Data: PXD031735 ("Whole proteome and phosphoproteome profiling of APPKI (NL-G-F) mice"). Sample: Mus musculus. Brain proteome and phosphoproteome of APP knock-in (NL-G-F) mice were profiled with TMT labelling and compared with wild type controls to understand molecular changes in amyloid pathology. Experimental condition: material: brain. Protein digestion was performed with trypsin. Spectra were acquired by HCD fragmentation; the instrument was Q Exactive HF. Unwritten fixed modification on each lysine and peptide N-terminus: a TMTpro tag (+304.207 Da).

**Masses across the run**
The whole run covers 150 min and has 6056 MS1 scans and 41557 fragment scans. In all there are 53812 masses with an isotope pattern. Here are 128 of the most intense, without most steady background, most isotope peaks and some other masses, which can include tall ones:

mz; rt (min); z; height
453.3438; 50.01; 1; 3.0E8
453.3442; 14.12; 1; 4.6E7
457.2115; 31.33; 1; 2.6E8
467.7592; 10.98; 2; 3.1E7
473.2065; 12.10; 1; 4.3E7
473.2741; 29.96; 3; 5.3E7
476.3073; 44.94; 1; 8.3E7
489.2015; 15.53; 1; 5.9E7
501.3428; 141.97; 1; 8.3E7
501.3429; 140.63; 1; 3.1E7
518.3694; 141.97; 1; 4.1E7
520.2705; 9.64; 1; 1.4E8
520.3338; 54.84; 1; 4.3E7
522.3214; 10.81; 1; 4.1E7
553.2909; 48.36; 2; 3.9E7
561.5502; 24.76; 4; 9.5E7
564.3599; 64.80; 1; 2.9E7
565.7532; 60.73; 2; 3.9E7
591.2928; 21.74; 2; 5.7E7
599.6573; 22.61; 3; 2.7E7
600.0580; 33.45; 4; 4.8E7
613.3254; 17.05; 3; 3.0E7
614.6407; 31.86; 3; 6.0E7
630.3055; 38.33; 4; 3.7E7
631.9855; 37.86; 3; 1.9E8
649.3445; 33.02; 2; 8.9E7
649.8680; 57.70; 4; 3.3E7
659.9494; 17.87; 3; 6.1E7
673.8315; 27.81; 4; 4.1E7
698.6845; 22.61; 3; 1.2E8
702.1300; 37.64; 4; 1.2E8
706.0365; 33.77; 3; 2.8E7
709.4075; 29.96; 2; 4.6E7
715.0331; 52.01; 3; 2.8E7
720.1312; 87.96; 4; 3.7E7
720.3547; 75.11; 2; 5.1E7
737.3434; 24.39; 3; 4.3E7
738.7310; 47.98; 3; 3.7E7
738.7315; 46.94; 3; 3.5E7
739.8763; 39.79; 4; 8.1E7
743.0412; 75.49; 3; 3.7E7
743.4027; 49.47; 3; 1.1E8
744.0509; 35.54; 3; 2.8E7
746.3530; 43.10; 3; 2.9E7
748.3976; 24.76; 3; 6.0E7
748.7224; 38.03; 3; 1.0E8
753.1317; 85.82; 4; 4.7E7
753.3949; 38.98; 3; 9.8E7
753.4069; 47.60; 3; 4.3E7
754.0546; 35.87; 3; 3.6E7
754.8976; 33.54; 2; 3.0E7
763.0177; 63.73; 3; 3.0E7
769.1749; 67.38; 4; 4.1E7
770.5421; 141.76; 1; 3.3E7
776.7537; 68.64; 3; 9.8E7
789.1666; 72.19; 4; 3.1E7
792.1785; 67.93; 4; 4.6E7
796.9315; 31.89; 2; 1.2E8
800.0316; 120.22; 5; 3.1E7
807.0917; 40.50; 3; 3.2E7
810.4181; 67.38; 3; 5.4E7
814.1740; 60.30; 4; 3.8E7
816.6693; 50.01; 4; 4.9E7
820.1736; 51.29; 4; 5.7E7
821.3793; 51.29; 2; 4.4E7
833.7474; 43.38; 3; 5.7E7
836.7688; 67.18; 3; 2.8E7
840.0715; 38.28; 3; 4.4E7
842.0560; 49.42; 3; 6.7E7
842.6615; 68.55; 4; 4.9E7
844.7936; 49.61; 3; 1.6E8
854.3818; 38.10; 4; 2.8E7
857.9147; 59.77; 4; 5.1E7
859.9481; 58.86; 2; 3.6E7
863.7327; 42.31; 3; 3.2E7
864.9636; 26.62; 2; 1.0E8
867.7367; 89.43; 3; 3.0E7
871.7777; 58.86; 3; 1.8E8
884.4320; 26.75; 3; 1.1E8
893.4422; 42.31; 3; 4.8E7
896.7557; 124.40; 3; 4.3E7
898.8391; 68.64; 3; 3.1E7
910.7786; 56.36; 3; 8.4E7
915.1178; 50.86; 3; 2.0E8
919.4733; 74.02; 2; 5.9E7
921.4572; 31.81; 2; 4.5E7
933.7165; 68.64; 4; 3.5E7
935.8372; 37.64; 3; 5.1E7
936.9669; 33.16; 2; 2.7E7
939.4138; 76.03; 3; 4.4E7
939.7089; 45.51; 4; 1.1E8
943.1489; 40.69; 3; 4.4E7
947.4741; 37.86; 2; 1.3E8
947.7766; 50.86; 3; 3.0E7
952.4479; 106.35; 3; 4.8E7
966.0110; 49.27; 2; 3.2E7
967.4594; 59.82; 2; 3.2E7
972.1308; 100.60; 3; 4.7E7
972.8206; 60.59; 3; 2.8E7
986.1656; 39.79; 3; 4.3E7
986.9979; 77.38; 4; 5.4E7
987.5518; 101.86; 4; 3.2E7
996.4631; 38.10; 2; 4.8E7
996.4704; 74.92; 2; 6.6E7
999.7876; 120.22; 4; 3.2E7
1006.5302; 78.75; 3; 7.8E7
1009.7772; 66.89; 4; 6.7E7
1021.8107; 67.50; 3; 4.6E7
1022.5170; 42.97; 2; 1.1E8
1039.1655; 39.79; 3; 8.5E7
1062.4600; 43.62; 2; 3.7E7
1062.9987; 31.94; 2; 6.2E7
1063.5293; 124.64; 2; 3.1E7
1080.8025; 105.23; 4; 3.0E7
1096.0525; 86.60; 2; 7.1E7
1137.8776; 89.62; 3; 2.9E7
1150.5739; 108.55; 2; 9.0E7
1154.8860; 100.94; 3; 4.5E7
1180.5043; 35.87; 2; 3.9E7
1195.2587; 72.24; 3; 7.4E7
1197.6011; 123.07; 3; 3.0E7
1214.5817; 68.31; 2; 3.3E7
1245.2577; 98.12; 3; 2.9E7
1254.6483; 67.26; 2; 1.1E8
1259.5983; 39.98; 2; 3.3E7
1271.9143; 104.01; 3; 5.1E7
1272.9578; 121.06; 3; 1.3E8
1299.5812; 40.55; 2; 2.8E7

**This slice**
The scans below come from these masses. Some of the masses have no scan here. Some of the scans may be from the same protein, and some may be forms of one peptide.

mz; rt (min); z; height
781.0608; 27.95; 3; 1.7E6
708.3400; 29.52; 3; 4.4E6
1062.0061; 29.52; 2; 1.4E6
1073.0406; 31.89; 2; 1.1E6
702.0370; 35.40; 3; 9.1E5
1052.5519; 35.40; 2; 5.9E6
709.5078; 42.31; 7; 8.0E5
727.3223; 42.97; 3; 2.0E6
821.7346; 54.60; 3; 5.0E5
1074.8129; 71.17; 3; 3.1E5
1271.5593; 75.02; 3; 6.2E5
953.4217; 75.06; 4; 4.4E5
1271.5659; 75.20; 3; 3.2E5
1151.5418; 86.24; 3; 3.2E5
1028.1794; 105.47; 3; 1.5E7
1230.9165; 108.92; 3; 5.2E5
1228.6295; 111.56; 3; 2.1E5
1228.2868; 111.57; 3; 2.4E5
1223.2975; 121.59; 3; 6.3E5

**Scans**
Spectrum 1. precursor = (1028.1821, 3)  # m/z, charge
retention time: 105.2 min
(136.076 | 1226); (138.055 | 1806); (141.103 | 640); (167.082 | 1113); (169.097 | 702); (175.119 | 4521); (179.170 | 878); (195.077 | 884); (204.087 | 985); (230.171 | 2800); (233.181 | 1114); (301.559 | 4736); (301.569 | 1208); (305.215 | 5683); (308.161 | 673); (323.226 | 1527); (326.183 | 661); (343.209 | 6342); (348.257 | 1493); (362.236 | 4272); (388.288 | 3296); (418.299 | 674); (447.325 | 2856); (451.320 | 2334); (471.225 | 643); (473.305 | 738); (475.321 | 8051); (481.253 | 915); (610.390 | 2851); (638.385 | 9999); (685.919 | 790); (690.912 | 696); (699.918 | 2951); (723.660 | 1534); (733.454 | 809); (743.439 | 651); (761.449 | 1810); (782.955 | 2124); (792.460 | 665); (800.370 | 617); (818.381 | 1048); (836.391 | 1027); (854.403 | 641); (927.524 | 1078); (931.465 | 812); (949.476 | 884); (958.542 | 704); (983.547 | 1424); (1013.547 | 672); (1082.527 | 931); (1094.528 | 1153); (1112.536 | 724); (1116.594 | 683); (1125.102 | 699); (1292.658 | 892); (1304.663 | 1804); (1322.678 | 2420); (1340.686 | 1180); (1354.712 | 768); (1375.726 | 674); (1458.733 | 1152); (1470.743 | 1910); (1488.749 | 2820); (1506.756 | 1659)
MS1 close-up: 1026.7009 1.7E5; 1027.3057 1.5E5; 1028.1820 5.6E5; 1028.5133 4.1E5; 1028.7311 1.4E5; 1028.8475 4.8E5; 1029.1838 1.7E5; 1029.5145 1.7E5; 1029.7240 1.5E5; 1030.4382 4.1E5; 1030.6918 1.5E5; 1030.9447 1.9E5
Matches: {"GLYPGS(+79.97)SKPSPIYISSYSS(+79.97)PAR": 0.40, "GLYPGS(+79.97)SKPSPIYIS(+79.97)SYSSPAR": 0.20, "GLYPGS(+79.97)SKPSPIYISS(+79.97)YSSPAR": 0.15, "GLYPGS(+79.97)SKPSPIYISSYS(+79.97)SPAR": 0.05, "something unlisted": 0.20}
Too few site-determining ions to place the modification firmly.
Protein: Plakophilin-4 (Pkp4, Q68FH0)
Fragment assignments for the first candidate:
136.08,imm. Y
141.10,int(PA-CO)
169.10,int(PA)
175.12,y1
305.22,tag ion
326.18,y3-NH3
343.21,y3
362.24,b1
447.33,a2
475.32,b2
610.39,a3
638.39,b3
690.91,b8-H3PO4^2
782.96,b10-H3PO4^2
792.46,b5
836.39,y8-H3PO4
949.48,y9-H3PO4
1013.55,y16-H3PO4^2
1112.54,y10-H3PO4
1322.68,y12-H3PO4
1506.76,y14-H3PO4

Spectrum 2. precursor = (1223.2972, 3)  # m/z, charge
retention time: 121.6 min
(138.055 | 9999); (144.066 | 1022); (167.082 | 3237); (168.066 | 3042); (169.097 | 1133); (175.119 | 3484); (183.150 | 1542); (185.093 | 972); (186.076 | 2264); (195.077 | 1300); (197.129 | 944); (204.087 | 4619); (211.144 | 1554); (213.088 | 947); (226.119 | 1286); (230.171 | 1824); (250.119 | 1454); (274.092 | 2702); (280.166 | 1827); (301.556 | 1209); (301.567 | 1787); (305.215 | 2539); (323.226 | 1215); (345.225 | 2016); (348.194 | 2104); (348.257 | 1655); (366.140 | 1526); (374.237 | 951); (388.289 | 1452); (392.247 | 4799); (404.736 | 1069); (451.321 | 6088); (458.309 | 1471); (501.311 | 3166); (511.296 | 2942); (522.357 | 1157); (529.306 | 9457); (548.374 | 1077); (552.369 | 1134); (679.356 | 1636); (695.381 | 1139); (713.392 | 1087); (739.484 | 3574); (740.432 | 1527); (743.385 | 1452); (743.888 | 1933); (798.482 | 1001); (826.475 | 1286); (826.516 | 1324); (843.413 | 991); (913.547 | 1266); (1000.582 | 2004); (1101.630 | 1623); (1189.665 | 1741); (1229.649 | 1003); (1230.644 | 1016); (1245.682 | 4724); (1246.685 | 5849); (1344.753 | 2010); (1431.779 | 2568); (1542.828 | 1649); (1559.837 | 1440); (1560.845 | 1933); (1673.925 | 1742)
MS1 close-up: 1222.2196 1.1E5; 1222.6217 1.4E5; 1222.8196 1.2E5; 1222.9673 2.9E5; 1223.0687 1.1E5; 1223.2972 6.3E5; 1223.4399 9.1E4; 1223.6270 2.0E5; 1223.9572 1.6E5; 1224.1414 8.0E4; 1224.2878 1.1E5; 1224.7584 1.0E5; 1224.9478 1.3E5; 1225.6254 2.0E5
Matches: {"SHPSLSTTNQQMS(+79.97)PIIQSVGSTSSSPALLGIR picked at isotope +2": 0.98}
Protein: Plakophilin-4 (Pkp4, Q68FH0)
Fragment assignments:
167.08,int(PS-H2O)
169.10,int(PA)
175.12,y1
183.15,int(PI-CO)
185.09,int(PS)
211.14,int(PI)
305.22,tag ion
345.23,y3
348.19,b4-H2O^2
392.25,b1
404.74,b5-H2O^2
458.31,y4
501.31,a2
511.30,b2-H2O
529.31,b2
679.36,b10^2
695.38,b4-H2O
713.39,b4
739.48,y7
743.39,b11^2
743.89,b11^2 13C
798.48,a5
826.48,b5
826.52,y8
843.41,b13-H3PO4^2
913.55,y9
1000.58,y10
1101.63,y11
1229.65,b9
1230.64,b9 13C
1245.68,y13
1246.69,y13 13C
1344.75,y14
1431.78,y15
1542.83,y16-NH3
1559.84,y16
1560.85,y16 13C

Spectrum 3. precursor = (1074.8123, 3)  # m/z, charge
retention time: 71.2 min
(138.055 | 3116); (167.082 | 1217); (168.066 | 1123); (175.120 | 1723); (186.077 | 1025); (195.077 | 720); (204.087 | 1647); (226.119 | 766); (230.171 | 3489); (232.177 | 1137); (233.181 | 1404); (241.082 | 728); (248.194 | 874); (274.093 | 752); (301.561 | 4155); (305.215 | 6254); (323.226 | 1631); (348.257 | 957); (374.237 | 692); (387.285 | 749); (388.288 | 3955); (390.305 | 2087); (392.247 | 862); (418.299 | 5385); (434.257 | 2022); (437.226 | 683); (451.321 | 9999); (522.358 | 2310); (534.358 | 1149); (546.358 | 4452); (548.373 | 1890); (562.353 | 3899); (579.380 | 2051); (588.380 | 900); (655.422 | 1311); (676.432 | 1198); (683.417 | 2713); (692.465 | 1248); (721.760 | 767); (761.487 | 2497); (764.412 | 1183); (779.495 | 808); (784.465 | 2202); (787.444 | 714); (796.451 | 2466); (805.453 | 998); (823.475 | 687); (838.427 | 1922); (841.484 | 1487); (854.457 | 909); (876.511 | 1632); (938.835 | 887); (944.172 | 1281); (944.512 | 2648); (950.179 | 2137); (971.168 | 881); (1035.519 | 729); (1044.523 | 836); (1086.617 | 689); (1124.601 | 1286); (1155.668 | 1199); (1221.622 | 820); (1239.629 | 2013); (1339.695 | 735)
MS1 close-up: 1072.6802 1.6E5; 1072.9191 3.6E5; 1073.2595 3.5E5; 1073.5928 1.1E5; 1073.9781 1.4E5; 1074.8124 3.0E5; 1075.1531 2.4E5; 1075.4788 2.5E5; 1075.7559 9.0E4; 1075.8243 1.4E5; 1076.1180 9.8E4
Matches: {"LQHTGPADDGAT(+79.97)RS(+79.97)PS(+79.97)IDS(+79.97)IQK": 0.90}
Protein: Plakophilin-4 (Pkp4, Q68FH0)
Fragment assignments:
226.12,int(GPA)
305.22,tag ion
390.31,a1
418.30,b1
451.32,y1
546.36,b2
562.35,y2-NH3
579.38,y2
655.42,a3
683.42,b3
692.47,y3
761.49,y4-H3PO4
784.47,b4
823.48,b5-H2O
841.48,b5
876.51,y5-H3PO4
1124.60,b8
1221.62,b9-H2O
1239.63,b9

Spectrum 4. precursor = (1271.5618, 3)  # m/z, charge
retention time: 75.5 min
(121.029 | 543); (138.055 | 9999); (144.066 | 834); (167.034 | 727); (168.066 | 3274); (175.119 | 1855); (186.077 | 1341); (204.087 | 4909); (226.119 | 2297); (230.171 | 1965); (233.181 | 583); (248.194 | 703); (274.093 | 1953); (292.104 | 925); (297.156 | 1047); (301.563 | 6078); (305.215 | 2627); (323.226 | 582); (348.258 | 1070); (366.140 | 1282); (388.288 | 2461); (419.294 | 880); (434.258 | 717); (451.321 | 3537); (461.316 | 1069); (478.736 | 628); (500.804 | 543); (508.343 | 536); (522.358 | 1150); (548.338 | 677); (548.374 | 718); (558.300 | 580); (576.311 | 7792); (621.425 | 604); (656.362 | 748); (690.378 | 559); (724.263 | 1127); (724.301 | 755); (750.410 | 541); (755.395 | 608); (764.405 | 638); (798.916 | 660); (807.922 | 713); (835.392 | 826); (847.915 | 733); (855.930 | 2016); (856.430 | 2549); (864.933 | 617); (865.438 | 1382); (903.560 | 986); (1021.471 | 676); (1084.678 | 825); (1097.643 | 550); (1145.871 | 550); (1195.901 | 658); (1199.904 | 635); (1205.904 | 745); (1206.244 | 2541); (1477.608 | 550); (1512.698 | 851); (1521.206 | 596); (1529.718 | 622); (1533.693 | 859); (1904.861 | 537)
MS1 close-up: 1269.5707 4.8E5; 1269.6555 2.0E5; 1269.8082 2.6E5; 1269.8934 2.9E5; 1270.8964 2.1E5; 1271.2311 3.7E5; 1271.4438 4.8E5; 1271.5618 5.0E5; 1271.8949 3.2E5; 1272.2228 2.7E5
Matches: {"RGS(+79.97)RDVAGPQSES(+79.97)DLEESGPAAEWSGDGSGSLR picked at isotope +2": 0.45, "RGS(+79.97)RDVAGPQS(+79.97)ESDLEESGPAAEWSGDGSGSLR picked at isotope +2": 0.20, "RGS(+79.97)RDVAGPQSESDLEES(+79.97)GPAAEWSGDGSGSLR picked at isotope +2": 0.10, "RGS(+79.97)RDVAGPQ(+0.98)SES(+79.97)DLEESGPAAEWSGDGSGSLR picked at isotope +1": 0.05, "something unlisted": 0.20}
Protein: Kinesin light chain (Klc2, Q91YS4), if the peptide is right
Fragment assignments for the first candidate:
175.12,y1
305.22,tag ion
461.32,b1
478.74,b5^2
558.30,y6-H2O
576.31,y6
835.39,y9
1021.47,y10
1533.69,y16
1904.86,y19

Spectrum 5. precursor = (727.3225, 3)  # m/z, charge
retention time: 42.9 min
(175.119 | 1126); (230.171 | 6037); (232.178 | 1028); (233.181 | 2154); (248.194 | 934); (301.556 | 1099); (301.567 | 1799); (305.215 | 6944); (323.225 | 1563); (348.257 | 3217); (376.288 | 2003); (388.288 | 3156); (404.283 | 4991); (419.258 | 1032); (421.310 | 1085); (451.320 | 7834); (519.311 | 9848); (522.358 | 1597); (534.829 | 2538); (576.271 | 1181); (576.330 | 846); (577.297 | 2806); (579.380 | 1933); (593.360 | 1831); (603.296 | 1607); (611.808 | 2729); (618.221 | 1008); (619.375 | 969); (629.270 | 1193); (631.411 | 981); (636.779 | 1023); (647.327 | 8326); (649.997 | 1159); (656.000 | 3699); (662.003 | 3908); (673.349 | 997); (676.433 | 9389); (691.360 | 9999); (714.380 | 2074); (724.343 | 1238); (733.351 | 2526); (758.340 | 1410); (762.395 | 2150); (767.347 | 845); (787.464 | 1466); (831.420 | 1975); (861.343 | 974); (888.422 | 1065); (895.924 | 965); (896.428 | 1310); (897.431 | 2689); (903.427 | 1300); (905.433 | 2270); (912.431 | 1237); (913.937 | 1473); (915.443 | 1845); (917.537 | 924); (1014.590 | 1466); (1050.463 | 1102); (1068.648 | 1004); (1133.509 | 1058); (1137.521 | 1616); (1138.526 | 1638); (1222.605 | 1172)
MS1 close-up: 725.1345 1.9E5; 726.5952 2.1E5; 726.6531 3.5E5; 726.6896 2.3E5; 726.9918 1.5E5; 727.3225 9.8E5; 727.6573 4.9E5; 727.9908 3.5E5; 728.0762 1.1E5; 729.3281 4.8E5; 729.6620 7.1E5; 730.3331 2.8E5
Matches: no reliable match

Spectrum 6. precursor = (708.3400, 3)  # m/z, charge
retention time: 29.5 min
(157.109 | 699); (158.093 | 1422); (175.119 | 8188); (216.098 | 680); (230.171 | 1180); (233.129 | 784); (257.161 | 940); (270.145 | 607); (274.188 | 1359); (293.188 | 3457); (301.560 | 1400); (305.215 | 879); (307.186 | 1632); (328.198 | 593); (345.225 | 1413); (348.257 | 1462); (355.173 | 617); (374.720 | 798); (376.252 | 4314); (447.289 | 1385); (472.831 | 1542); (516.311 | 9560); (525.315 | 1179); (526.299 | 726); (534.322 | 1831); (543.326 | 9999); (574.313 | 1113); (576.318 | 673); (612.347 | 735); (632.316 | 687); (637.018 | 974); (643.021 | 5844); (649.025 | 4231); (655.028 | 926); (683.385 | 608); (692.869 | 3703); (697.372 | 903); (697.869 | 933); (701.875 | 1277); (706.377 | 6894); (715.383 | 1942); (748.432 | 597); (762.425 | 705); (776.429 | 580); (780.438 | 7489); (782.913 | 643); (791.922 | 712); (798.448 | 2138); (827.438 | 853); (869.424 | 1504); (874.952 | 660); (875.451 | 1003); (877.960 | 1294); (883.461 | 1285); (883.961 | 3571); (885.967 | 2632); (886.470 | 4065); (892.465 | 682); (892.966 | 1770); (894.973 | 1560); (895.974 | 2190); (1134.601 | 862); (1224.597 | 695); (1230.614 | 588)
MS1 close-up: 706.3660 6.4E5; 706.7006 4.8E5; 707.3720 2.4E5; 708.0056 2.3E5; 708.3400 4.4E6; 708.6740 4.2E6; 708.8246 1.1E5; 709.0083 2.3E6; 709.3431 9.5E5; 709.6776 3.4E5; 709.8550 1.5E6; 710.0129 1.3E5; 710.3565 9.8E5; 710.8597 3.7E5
Matches: {"AAS(+79.97)PYSQRPAS(+79.97)PTAVR": 0.98}
Protein: Plakophilin-4 (Pkp4, Q68FH0)
Fragment assignments:
157.11,y1-H2O
158.09,y1-NH3
175.12,y1
216.10,int(SQ)
257.16,y2-NH3
270.15,int(PTA)
274.19,y2
305.22,tag ion
328.20,y3-NH3
345.23,y3
348.26,a1
376.25,b1
447.29,b2
516.31,b3-H3PO4
525.32,y5-H2O
526.30,y5-NH3
543.33,y5
574.31,b8-H3PO4^2
576.32,y11-H3PO4^2
612.35,y6-H3PO4
632.32,int(PYSQR)
683.39,y7-H3PO4
706.38,y13-H3PO4^2
776.43,b5-H3PO4
780.44,y8-H3PO4

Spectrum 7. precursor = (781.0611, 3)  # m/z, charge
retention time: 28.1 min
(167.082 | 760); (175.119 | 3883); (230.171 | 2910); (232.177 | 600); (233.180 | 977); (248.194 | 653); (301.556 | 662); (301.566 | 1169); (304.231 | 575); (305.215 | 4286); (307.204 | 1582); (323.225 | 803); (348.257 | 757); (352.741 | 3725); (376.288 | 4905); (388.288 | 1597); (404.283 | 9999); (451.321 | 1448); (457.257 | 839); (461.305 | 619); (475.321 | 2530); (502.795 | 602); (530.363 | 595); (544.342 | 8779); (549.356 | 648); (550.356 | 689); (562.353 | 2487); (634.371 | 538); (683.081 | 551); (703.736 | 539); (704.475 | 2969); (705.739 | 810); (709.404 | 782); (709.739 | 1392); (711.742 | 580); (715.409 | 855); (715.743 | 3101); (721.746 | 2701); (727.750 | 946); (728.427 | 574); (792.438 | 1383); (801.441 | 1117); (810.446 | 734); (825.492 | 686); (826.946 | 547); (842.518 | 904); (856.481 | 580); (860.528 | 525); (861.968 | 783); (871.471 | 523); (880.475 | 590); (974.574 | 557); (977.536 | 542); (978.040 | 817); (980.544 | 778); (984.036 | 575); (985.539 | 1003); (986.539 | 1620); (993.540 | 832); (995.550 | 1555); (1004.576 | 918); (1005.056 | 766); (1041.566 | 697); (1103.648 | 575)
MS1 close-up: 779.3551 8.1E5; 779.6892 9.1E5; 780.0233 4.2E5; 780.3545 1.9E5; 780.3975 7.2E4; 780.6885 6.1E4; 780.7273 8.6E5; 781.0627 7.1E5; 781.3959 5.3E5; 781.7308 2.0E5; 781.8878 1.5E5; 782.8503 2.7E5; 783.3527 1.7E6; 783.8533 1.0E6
Matches: {"VASPS(+79.97)QGQVGSSS(+79.97)PKR picked at isotope +1": 0.65, "VAS(+79.97)PSQGQVGSSS(+79.97)PKR picked at isotope +1": 0.10, "something unlisted": 0.25}
Too few site-determining ions to place the modification firmly.
Protein: Plakophilin-4 (Pkp4, Q68FH0), if the peptide is right
Fragment assignments for the first candidate:
175.12,y1
305.22,tag ion
352.74,y3^2
376.29,a1
404.28,b1
475.32,b2
502.80,y7-H3PO4^2
530.36,int(PK)
544.34,b3-H2O
562.35,b3
704.48,y3
728.43,b5-H3PO4
856.48,b6-H3PO4
860.53,y5-H3PO4
871.47,y4
1004.58,y7-H3PO4
1041.57,b8-H3PO4
1103.65,y8-H3PO4

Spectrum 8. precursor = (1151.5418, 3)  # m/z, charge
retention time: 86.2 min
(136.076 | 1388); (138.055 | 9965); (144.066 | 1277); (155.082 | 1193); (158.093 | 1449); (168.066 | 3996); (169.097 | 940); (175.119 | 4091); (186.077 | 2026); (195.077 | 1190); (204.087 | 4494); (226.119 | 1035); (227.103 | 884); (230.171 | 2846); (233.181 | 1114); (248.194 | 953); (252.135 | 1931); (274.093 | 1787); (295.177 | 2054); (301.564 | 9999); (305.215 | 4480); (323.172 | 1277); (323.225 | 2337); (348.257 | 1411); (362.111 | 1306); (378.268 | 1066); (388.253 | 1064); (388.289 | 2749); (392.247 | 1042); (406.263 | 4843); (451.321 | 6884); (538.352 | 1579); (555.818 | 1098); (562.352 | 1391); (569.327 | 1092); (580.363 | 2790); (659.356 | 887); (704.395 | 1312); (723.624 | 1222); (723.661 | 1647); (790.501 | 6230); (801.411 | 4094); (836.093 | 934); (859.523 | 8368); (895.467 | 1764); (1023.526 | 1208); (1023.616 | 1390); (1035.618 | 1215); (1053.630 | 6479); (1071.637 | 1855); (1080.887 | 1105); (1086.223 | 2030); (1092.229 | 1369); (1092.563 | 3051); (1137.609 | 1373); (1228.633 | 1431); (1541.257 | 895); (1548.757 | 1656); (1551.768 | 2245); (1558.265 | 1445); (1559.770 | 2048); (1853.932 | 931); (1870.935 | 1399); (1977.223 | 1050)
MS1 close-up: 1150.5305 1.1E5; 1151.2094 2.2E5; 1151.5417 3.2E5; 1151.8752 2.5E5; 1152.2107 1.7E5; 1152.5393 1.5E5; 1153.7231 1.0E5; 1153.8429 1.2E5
Matches: {"TYYS(+79.97)PVYRS(+79.97)PNHGTVELQGSQTALYR picked at isotope +1": 0.75, "TYYS(+79.97)PVY(+79.97)RSPNHGTVELQGSQTALYR picked at isotope +1": 0.10, "something unlisted": 0.15}
Too few site-determining ions to place the modification firmly.
Protein: Plakophilin-4 (Pkp4, Q68FH0)
Fragment assignments for the first candidate:
136.08,imm. Y
158.09,y1-NH3
175.12,y1
305.22,tag ion
378.27,a1
406.26,b1
569.33,b2
704.40,a3
801.41,b4-H3PO4
895.47,y8
1023.53,y9
1853.93,y17-NH3
1870.94,y17

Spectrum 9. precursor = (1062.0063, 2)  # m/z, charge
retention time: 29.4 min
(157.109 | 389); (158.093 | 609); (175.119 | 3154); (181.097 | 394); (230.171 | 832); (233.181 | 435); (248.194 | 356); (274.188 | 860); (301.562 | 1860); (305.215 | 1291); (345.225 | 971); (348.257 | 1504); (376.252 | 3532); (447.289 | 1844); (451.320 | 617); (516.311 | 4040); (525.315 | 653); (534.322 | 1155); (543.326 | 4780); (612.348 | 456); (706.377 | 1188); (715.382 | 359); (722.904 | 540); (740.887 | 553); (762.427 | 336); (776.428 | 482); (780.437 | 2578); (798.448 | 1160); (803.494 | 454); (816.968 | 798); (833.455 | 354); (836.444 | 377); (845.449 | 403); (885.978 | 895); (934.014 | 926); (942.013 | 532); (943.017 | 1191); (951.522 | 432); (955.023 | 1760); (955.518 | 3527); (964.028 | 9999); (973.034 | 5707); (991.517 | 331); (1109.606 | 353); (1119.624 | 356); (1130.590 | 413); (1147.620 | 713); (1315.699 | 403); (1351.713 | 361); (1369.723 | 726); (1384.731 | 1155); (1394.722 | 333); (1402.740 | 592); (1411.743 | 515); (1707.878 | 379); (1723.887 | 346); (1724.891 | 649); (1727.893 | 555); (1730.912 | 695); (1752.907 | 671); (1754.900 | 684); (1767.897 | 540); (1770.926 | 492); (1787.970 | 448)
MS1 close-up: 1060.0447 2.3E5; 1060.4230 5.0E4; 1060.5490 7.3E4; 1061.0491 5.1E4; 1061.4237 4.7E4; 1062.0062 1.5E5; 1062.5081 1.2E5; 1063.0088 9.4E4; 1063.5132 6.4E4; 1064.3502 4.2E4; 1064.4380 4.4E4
Same neutral mass as scan 6, in a different charge state and at about the same time. Recurring here: that scan's b1, b2, y1, y2, y3 and y5.
Matches: {"AAS(+79.97)PYSQRPAS(+79.97)PTAVR": 0.90, "AAS(+79.97)PYSQRPASPT(+79.97)AVR": 0.05}
Too few site-determining ions to place the modification firmly.
Protein: Plakophilin-4 (Pkp4, Q68FH0)
Fragment assignments for the first candidate:
157.11,y1-H2O
158.09,y1-NH3
175.12,y1
274.19,y2
305.22,tag ion
345.23,y3
348.26,a1
376.25,b1
447.29,b2
516.31,b3-H3PO4
525.32,y5-H2O
543.33,y5
612.35,y6-H3PO4
706.38,y13-H3PO4^2
776.43,b5-H3PO4
780.44,y8-H3PO4
991.52,b7-H3PO4
1147.62,b8-H3PO4
1315.70,b10-H3PO4
1411.74,y13-H3PO4

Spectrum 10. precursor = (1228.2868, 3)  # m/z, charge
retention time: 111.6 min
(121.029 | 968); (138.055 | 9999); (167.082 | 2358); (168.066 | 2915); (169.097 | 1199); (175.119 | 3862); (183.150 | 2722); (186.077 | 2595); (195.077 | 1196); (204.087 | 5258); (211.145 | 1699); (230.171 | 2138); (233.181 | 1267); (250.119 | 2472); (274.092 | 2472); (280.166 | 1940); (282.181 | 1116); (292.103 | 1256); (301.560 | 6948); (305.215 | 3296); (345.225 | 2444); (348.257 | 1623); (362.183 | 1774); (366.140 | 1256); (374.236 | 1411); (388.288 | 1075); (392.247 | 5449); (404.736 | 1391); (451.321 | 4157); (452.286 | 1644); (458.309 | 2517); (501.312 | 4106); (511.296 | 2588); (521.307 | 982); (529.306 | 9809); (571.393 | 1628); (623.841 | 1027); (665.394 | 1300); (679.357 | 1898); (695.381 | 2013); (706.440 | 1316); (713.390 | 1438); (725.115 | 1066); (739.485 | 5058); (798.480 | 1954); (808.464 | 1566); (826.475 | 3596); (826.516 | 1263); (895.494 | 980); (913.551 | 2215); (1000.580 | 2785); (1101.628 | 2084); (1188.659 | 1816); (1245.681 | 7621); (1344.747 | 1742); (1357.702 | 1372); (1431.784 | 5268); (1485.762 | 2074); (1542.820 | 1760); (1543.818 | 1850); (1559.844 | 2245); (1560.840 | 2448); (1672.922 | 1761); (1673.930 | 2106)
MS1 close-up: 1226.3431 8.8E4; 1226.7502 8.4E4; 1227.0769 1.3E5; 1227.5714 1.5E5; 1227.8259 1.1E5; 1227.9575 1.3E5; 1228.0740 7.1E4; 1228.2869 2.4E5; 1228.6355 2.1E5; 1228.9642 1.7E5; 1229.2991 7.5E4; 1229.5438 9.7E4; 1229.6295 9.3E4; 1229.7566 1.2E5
Matches: {"SHPSLSTTNQQM(+15.99)S(+79.97)PIIQSVGSTSSSPALLGIR picked at isotope +1": 0.95}
Protein: Plakophilin-4 (Pkp4, Q68FH0)
Fragment assignments:
169.10,int(PA)
175.12,y1
183.15,int(PI-CO)
211.15,int(PI)
282.18,int(PAL)
305.22,tag ion
345.23,y3
392.25,b1
404.74,b5-H2O^2
452.29,int(PIIQ)
458.31,y4
501.31,a2
511.30,b2-H2O
529.31,b2
571.39,y5
679.36,b10^2
695.38,b4-H2O
713.39,b4
739.49,y7
798.48,a5
808.46,b5-H2O
826.48,b5
826.52,y8
895.49,b6-H2O
913.55,y9
1000.58,y10
1101.63,y11
1188.66,y12
1245.68,y13
1344.75,y14
1357.70,b10
1431.78,y15
1485.76,b11
1542.82,y16-NH3
1543.82,y16-NH3 13C
1559.84,y16
1560.84,y16 13C
1672.92,y17
1673.93,y17 13C

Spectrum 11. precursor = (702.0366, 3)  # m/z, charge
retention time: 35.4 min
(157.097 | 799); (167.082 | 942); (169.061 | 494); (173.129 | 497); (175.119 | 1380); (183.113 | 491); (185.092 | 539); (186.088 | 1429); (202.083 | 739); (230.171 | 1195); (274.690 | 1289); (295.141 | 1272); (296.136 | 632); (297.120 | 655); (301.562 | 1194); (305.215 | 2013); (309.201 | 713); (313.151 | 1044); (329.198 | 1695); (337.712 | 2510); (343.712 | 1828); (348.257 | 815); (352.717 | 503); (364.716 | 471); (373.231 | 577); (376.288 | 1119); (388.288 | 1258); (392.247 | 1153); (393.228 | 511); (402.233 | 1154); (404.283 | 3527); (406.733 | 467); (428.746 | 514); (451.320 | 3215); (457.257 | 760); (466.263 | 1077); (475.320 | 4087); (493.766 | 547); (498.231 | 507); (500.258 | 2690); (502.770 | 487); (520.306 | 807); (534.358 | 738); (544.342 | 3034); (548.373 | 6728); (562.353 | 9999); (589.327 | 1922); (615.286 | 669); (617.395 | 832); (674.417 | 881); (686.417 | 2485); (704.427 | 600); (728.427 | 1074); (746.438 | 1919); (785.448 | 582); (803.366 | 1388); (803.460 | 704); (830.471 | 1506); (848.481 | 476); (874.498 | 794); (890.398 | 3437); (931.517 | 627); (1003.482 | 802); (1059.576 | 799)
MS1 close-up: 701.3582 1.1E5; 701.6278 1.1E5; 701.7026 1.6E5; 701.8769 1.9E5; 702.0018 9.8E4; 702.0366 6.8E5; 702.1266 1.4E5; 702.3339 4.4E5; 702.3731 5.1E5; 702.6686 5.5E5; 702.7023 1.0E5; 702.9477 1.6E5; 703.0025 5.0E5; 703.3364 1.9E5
Matches: {"VASPSQGQVGSSS(+79.97)PK": 0.98}
Protein: Plakophilin-4 (Pkp4, Q68FH0)
Fragment assignments:
157.10,int(VG)
167.08,int(SP-H2O)
185.09,int(SP)
186.09,int(QG)
274.69,y2^2
295.14,int(PSQ-H2O)
305.22,tag ion
309.20,y3-H3PO4^2
313.15,int(PSQ)
352.72,y4-H3PO4^2
376.29,a1
404.28,b1
451.32,y1
475.32,b2
498.23,int(PSQGQ)
534.36,a3
544.34,b3-H2O
548.37,y2
562.35,b3
617.40,y3-H3PO4
704.43,y4-H3PO4
728.43,b5-H2O
746.44,b5
848.48,y6-H3PO4
874.50,b6
931.52,b7
1059.58,b8

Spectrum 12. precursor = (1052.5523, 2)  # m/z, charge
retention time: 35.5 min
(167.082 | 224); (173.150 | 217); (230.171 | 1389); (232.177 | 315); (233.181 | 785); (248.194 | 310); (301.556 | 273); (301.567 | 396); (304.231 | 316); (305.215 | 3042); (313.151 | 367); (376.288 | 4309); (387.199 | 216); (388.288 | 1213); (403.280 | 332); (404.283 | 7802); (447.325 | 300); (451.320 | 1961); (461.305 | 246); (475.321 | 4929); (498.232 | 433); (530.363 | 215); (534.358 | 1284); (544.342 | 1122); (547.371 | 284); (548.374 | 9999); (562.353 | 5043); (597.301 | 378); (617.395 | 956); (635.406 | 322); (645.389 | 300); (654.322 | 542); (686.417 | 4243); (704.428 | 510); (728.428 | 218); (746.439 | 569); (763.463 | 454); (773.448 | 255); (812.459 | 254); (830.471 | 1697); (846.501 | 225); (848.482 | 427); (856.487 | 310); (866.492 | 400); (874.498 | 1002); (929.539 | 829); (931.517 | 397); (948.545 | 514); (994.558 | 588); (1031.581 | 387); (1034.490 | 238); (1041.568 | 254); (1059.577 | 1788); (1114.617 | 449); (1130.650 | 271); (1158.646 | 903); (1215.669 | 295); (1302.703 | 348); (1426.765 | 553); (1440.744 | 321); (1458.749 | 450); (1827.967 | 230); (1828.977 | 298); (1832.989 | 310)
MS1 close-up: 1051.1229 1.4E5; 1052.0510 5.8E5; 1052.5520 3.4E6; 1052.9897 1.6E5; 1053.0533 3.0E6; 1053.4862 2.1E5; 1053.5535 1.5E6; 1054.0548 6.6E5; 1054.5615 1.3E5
The same neutral mass as scan 11, at another charge and at about the same time. A modification may sit on another residue here, which would move the fragments between the two sites. Recurring here: scan 11's b2, b3, b5, b6, b7, b8, y1 and y2.
Matches: {"VASPSQGQVGSS(+79.97)SPK": 0.55, "VASPSQGQVGSSS(+79.97)PK": 0.45}
Too few site-determining ions to place the modification firmly.
Protein: Plakophilin-4 (Pkp4, Q68FH0)
Fragment assignments for the first candidate:
305.22,tag ion
313.15,int(PSQ)
376.29,a1
404.28,b1
447.33,a2
451.32,y1
475.32,b2
498.23,int(PSQGQ)
530.36,y2-H2O
534.36,a3
544.34,b3-H2O
548.37,y2
562.35,b3
597.30,int(PSQGQV)
617.40,y3-H2O
635.41,y3
704.43,y4-H3PO4
728.43,b5-H2O
746.44,b5
846.50,a6
848.48,y6-H3PO4
856.49,b6-H2O
874.50,b6
931.52,b7
1031.58,a8
1041.57,b8-H2O
1059.58,b8
1130.65,a9
1158.65,b9
1215.67,b10
1302.70,b11
1458.75,b13-H3PO4

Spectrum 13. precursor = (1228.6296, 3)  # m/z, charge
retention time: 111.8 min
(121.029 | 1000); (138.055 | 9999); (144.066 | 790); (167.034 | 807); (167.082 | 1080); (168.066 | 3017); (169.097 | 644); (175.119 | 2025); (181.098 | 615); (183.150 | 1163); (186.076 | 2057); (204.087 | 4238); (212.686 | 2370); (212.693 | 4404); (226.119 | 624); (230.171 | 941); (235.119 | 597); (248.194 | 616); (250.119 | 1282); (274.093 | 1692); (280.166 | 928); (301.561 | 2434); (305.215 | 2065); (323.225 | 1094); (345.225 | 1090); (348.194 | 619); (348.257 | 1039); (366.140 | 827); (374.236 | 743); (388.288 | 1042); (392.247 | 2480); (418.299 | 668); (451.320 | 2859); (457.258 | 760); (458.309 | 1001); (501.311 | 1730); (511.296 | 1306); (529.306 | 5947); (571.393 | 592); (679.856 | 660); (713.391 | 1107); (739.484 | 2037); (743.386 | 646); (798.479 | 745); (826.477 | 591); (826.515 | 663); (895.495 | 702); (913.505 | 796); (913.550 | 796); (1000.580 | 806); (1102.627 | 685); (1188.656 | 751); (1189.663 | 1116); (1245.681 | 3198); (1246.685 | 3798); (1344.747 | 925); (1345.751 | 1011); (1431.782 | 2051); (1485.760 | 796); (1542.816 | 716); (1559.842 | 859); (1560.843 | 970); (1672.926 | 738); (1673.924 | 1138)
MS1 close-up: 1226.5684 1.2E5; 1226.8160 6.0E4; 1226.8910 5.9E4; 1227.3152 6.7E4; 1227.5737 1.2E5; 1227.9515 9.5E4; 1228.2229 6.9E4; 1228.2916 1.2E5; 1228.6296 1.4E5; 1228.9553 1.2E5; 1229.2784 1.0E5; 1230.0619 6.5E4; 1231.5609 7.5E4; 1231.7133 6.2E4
Matches: {"SHPSLSTTNQQM(+15.99)S(+79.97)PIIQSVGSTSSSPALLGIR picked at isotope +2": 0.98}
Protein: Plakophilin-4 (Pkp4, Q68FH0)
Fragment assignments:
175.12,y1
305.22,tag ion
345.23,y3
348.19,b4-H2O^2
392.25,b1
457.26,b6^2
458.31,y4
501.31,a2
511.30,b2-H2O
529.31,b2
571.39,y5
713.39,b4
739.48,y7
743.39,b11^2
798.48,a5
826.48,b5
826.52,y8
895.50,b6-H2O
913.51,b6
913.55,y9
1000.58,y10
1188.66,y12
1189.66,y12 13C
1245.68,y13
1246.69,y13 13C
1344.75,y14
1345.75,y14 13C
1431.78,y15
1485.76,b11
1542.82,y16-NH3
1559.84,y16
1560.84,y16 13C
1672.93,y17
1673.92,y17 13C

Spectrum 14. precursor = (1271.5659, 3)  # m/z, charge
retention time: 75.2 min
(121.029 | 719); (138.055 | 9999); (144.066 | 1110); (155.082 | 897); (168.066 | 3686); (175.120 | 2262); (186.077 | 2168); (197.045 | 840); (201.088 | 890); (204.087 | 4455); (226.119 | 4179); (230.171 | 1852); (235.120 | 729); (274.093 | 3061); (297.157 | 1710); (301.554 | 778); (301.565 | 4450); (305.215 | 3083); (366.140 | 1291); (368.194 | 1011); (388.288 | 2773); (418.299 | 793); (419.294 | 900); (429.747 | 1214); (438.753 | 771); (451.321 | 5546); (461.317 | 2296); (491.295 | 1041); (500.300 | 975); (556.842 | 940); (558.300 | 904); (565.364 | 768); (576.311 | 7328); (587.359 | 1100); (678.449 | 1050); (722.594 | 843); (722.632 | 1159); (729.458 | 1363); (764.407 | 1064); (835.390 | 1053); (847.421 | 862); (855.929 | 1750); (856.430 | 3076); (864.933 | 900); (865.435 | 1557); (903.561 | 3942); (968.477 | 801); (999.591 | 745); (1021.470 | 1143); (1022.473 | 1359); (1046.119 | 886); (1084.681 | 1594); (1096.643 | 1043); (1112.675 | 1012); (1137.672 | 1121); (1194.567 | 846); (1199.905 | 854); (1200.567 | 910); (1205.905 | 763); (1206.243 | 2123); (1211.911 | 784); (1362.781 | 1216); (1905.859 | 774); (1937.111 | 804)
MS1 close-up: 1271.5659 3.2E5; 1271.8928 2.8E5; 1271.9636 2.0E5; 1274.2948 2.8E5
Matches: {"RGS(+79.97)RDVAGPQSESDLEES(+79.97)GPAAEWSGDGSGSLR picked at isotope +2": 0.55, "RGSRDVAGPQSES(+79.97)DLEES(+79.97)GPAAEWSGDGSGSLR picked at isotope +2": 0.20, "RGSRDVAGPQS(+79.97)ESDLEES(+79.97)GPAAEWSGDGSGSLR picked at isotope +2": 0.10, "something unlisted": 0.15}
Too few site-determining ions to place the modification firmly.
Protein: Kinesin light chain (Klc2, Q91YS4)
Fragment assignments for the first candidate:
175.12,y1
305.22,tag ion
429.75,b5-H3PO4^2
461.32,b1
558.30,y6-H2O
576.31,y6
587.36,b3-H3PO4
835.39,y9
864.93,b14-H3PO4^2
865.44,b14-H3PO4^2 13C
1021.47,y10
1022.47,y10 13C

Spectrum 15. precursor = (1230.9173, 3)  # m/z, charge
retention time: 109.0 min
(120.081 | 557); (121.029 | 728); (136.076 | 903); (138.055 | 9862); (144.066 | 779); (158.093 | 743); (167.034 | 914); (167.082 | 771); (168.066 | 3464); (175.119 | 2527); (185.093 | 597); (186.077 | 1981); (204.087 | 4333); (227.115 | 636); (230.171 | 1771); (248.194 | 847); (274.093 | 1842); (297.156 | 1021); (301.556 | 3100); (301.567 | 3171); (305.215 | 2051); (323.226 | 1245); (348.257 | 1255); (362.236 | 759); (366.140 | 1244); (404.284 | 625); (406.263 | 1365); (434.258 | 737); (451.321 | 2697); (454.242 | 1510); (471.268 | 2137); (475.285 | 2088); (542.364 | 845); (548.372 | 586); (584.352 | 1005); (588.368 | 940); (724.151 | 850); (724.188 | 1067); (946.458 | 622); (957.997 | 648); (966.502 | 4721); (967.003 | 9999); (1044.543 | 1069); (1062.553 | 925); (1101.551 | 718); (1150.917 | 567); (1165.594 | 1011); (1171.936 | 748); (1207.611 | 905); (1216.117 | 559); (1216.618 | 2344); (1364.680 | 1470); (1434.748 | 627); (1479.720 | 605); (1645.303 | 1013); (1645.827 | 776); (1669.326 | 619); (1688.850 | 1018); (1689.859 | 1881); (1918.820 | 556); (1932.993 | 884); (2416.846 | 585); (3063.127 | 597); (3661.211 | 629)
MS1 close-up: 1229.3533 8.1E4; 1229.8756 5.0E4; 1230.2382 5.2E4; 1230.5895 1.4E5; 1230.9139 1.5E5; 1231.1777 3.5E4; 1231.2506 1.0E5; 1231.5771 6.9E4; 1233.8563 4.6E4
Matches: {"TS(+79.97)LGSGFGS(+79.97)PSVTDSRPLNPSAYSSSTLPAQR picked at isotope +2": 0.55, "TS(+79.97)LGS(+79.97)GFGSPSVTDSRPLNPSAYSSSTLPAQR picked at isotope +2": 0.15, "TSLGS(+79.97)GFGS(+79.97)PSVTDSRPLNPSAYSSSTLPAQR picked at isotope +2": 0.10, "something unlisted": 0.20}
Too few site-determining ions to place the modification firmly.
Protein: Plakophilin-4 (Pkp4, Q68FH0)
Fragment assignments for the first candidate:
120.08,imm. F
136.08,imm. Y
158.09,y1-NH3
175.12,y1
297.16,int(PAQ)
305.22,tag ion
406.26,b1
454.24,y4-NH3
471.27,y4
475.29,b2-H3PO4
584.35,y5
588.37,b3-H3PO4
958.00,y18-NH3^2
966.50,y18^2
967.00,y18^2 13C
1207.61,y23-NH3^2
1216.12,y23^2
1216.62,y23^2 13C
1364.68,y13
1688.85,y16
1689.86,y16 13C

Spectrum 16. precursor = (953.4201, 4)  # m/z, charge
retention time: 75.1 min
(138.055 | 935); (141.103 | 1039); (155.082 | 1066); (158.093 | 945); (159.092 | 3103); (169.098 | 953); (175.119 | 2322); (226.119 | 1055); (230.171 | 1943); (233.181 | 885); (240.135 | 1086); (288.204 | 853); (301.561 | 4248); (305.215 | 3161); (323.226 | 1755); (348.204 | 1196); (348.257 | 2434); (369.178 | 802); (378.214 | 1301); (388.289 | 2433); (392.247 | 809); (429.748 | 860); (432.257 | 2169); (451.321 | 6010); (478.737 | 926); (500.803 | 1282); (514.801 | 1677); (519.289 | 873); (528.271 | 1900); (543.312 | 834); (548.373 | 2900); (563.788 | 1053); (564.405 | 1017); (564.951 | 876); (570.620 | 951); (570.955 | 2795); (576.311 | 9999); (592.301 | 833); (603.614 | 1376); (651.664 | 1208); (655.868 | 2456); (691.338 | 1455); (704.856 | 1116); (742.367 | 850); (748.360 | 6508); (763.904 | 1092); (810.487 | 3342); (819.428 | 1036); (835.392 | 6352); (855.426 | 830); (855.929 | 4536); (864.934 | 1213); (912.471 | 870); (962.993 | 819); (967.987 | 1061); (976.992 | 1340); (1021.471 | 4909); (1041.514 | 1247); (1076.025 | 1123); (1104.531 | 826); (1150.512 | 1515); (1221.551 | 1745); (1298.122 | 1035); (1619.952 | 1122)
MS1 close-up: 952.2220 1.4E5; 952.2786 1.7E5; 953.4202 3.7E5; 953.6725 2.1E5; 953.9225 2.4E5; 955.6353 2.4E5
Matches: {"RGS(+79.97)RDVAGPQSESDLEES(+79.97)GPAAEWSGDGSGSLR": 0.90, "RGS(+79.97)RDVAGPQSES(+79.97)DLEESGPAAEWSGDGSGSLR": 0.05}
Too few site-determining ions to place the modification firmly.
Protein: Kinesin light chain (Klc2, Q91YS4)
Fragment assignments for the first candidate:
141.10,int(PA-CO)
155.08,int(GP)
158.09,y1-NH3
159.09,imm. W
169.10,int(PA)
175.12,y1
226.12,int(PQ)
240.14,int(PAA)
288.20,y2
305.22,tag ion
369.18,int(PAAE)
429.75,b5-H3PO4^2
432.26,y4
478.74,b5^2
514.80,b7-H3PO4^2
519.29,y5
528.27,b6^2
543.31,b8-H3PO4^2
563.79,b7^2
576.31,y6
592.30,b8^2
655.87,b10-H3PO4^2
691.34,y7
704.86,b10^2
748.36,y8
763.90,b12-H3PO4^2
835.39,y9
864.93,b14-H3PO4^2
1021.47,y10
1150.51,y11
1221.55,y12

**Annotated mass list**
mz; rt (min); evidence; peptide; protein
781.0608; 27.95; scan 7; VASPS(+79.97)QGQVGSSS(+79.97)PKR picked at isotope +1 (uncertain); Pkp4, if the peptide is right
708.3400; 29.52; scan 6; AAS(+79.97)PYSQRPAS(+79.97)PTAVR; Pkp4
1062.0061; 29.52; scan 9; AAS(+79.97)PYSQRPAS(+79.97)PTAVR (site uncertain); Pkp4
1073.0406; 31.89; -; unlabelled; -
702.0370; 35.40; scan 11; VASPSQGQVGSSS(+79.97)PK; Pkp4
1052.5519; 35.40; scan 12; VASPSQGQVGSS(+79.97)SPK (site uncertain); Pkp4
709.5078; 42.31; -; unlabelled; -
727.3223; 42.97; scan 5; unlabelled; -
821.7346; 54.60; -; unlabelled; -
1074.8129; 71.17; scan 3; LQHTGPADDGAT(+79.97)RS(+79.97)PS(+79.97)IDS(+79.97)IQK; Pkp4
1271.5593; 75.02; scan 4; RGS(+79.97)RDVAGPQSES(+79.97)DLEESGPAAEWSGDGSGSLR picked at isotope +2 (only a guess); Klc2, if the peptide is right
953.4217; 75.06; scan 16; RGS(+79.97)RDVAGPQSESDLEES(+79.97)GPAAEWSGDGSGSLR (site uncertain); Klc2
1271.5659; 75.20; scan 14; RGS(+79.97)RDVAGPQSESDLEES(+79.97)GPAAEWSGDGSGSLR picked at isotope +2 (site uncertain); Klc2
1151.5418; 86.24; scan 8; TYYS(+79.97)PVYRS(+79.97)PNHGTVELQGSQTALYR picked at isotope +1 (site uncertain); Pkp4
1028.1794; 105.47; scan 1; GLYPGS(+79.97)SKPSPIYISSYSS(+79.97)PAR (site uncertain); Pkp4
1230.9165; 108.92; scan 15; TS(+79.97)LGSGFGS(+79.97)PSVTDSRPLNPSAYSSSTLPAQR picked at isotope +2 (site uncertain); Pkp4
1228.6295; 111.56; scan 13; SHPSLSTTNQQM(+15.99)S(+79.97)PIIQSVGSTSSSPALLGIR picked at isotope +2; Pkp4
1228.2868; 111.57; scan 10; SHPSLSTTNQQM(+15.99)S(+79.97)PIIQSVGSTSSSPALLGIR picked at isotope +1; Pkp4
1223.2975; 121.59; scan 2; SHPSLSTTNQQMS(+79.97)PIIQSVGSTSSSPALLGIR picked at isotope +2; Pkp4

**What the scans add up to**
- Scans 1, 2, 3, 6, 8, 9, 10, 11, 12, 13 and 15: 7 peptides of Plakophilin-4 (Pkp4, Q68FH0). These scans cover residues 238-285, 324-338, 418-443, 496-517, 1024-1055 and 1081-1102 of its 1190 residues. Scan 7 may belong here too.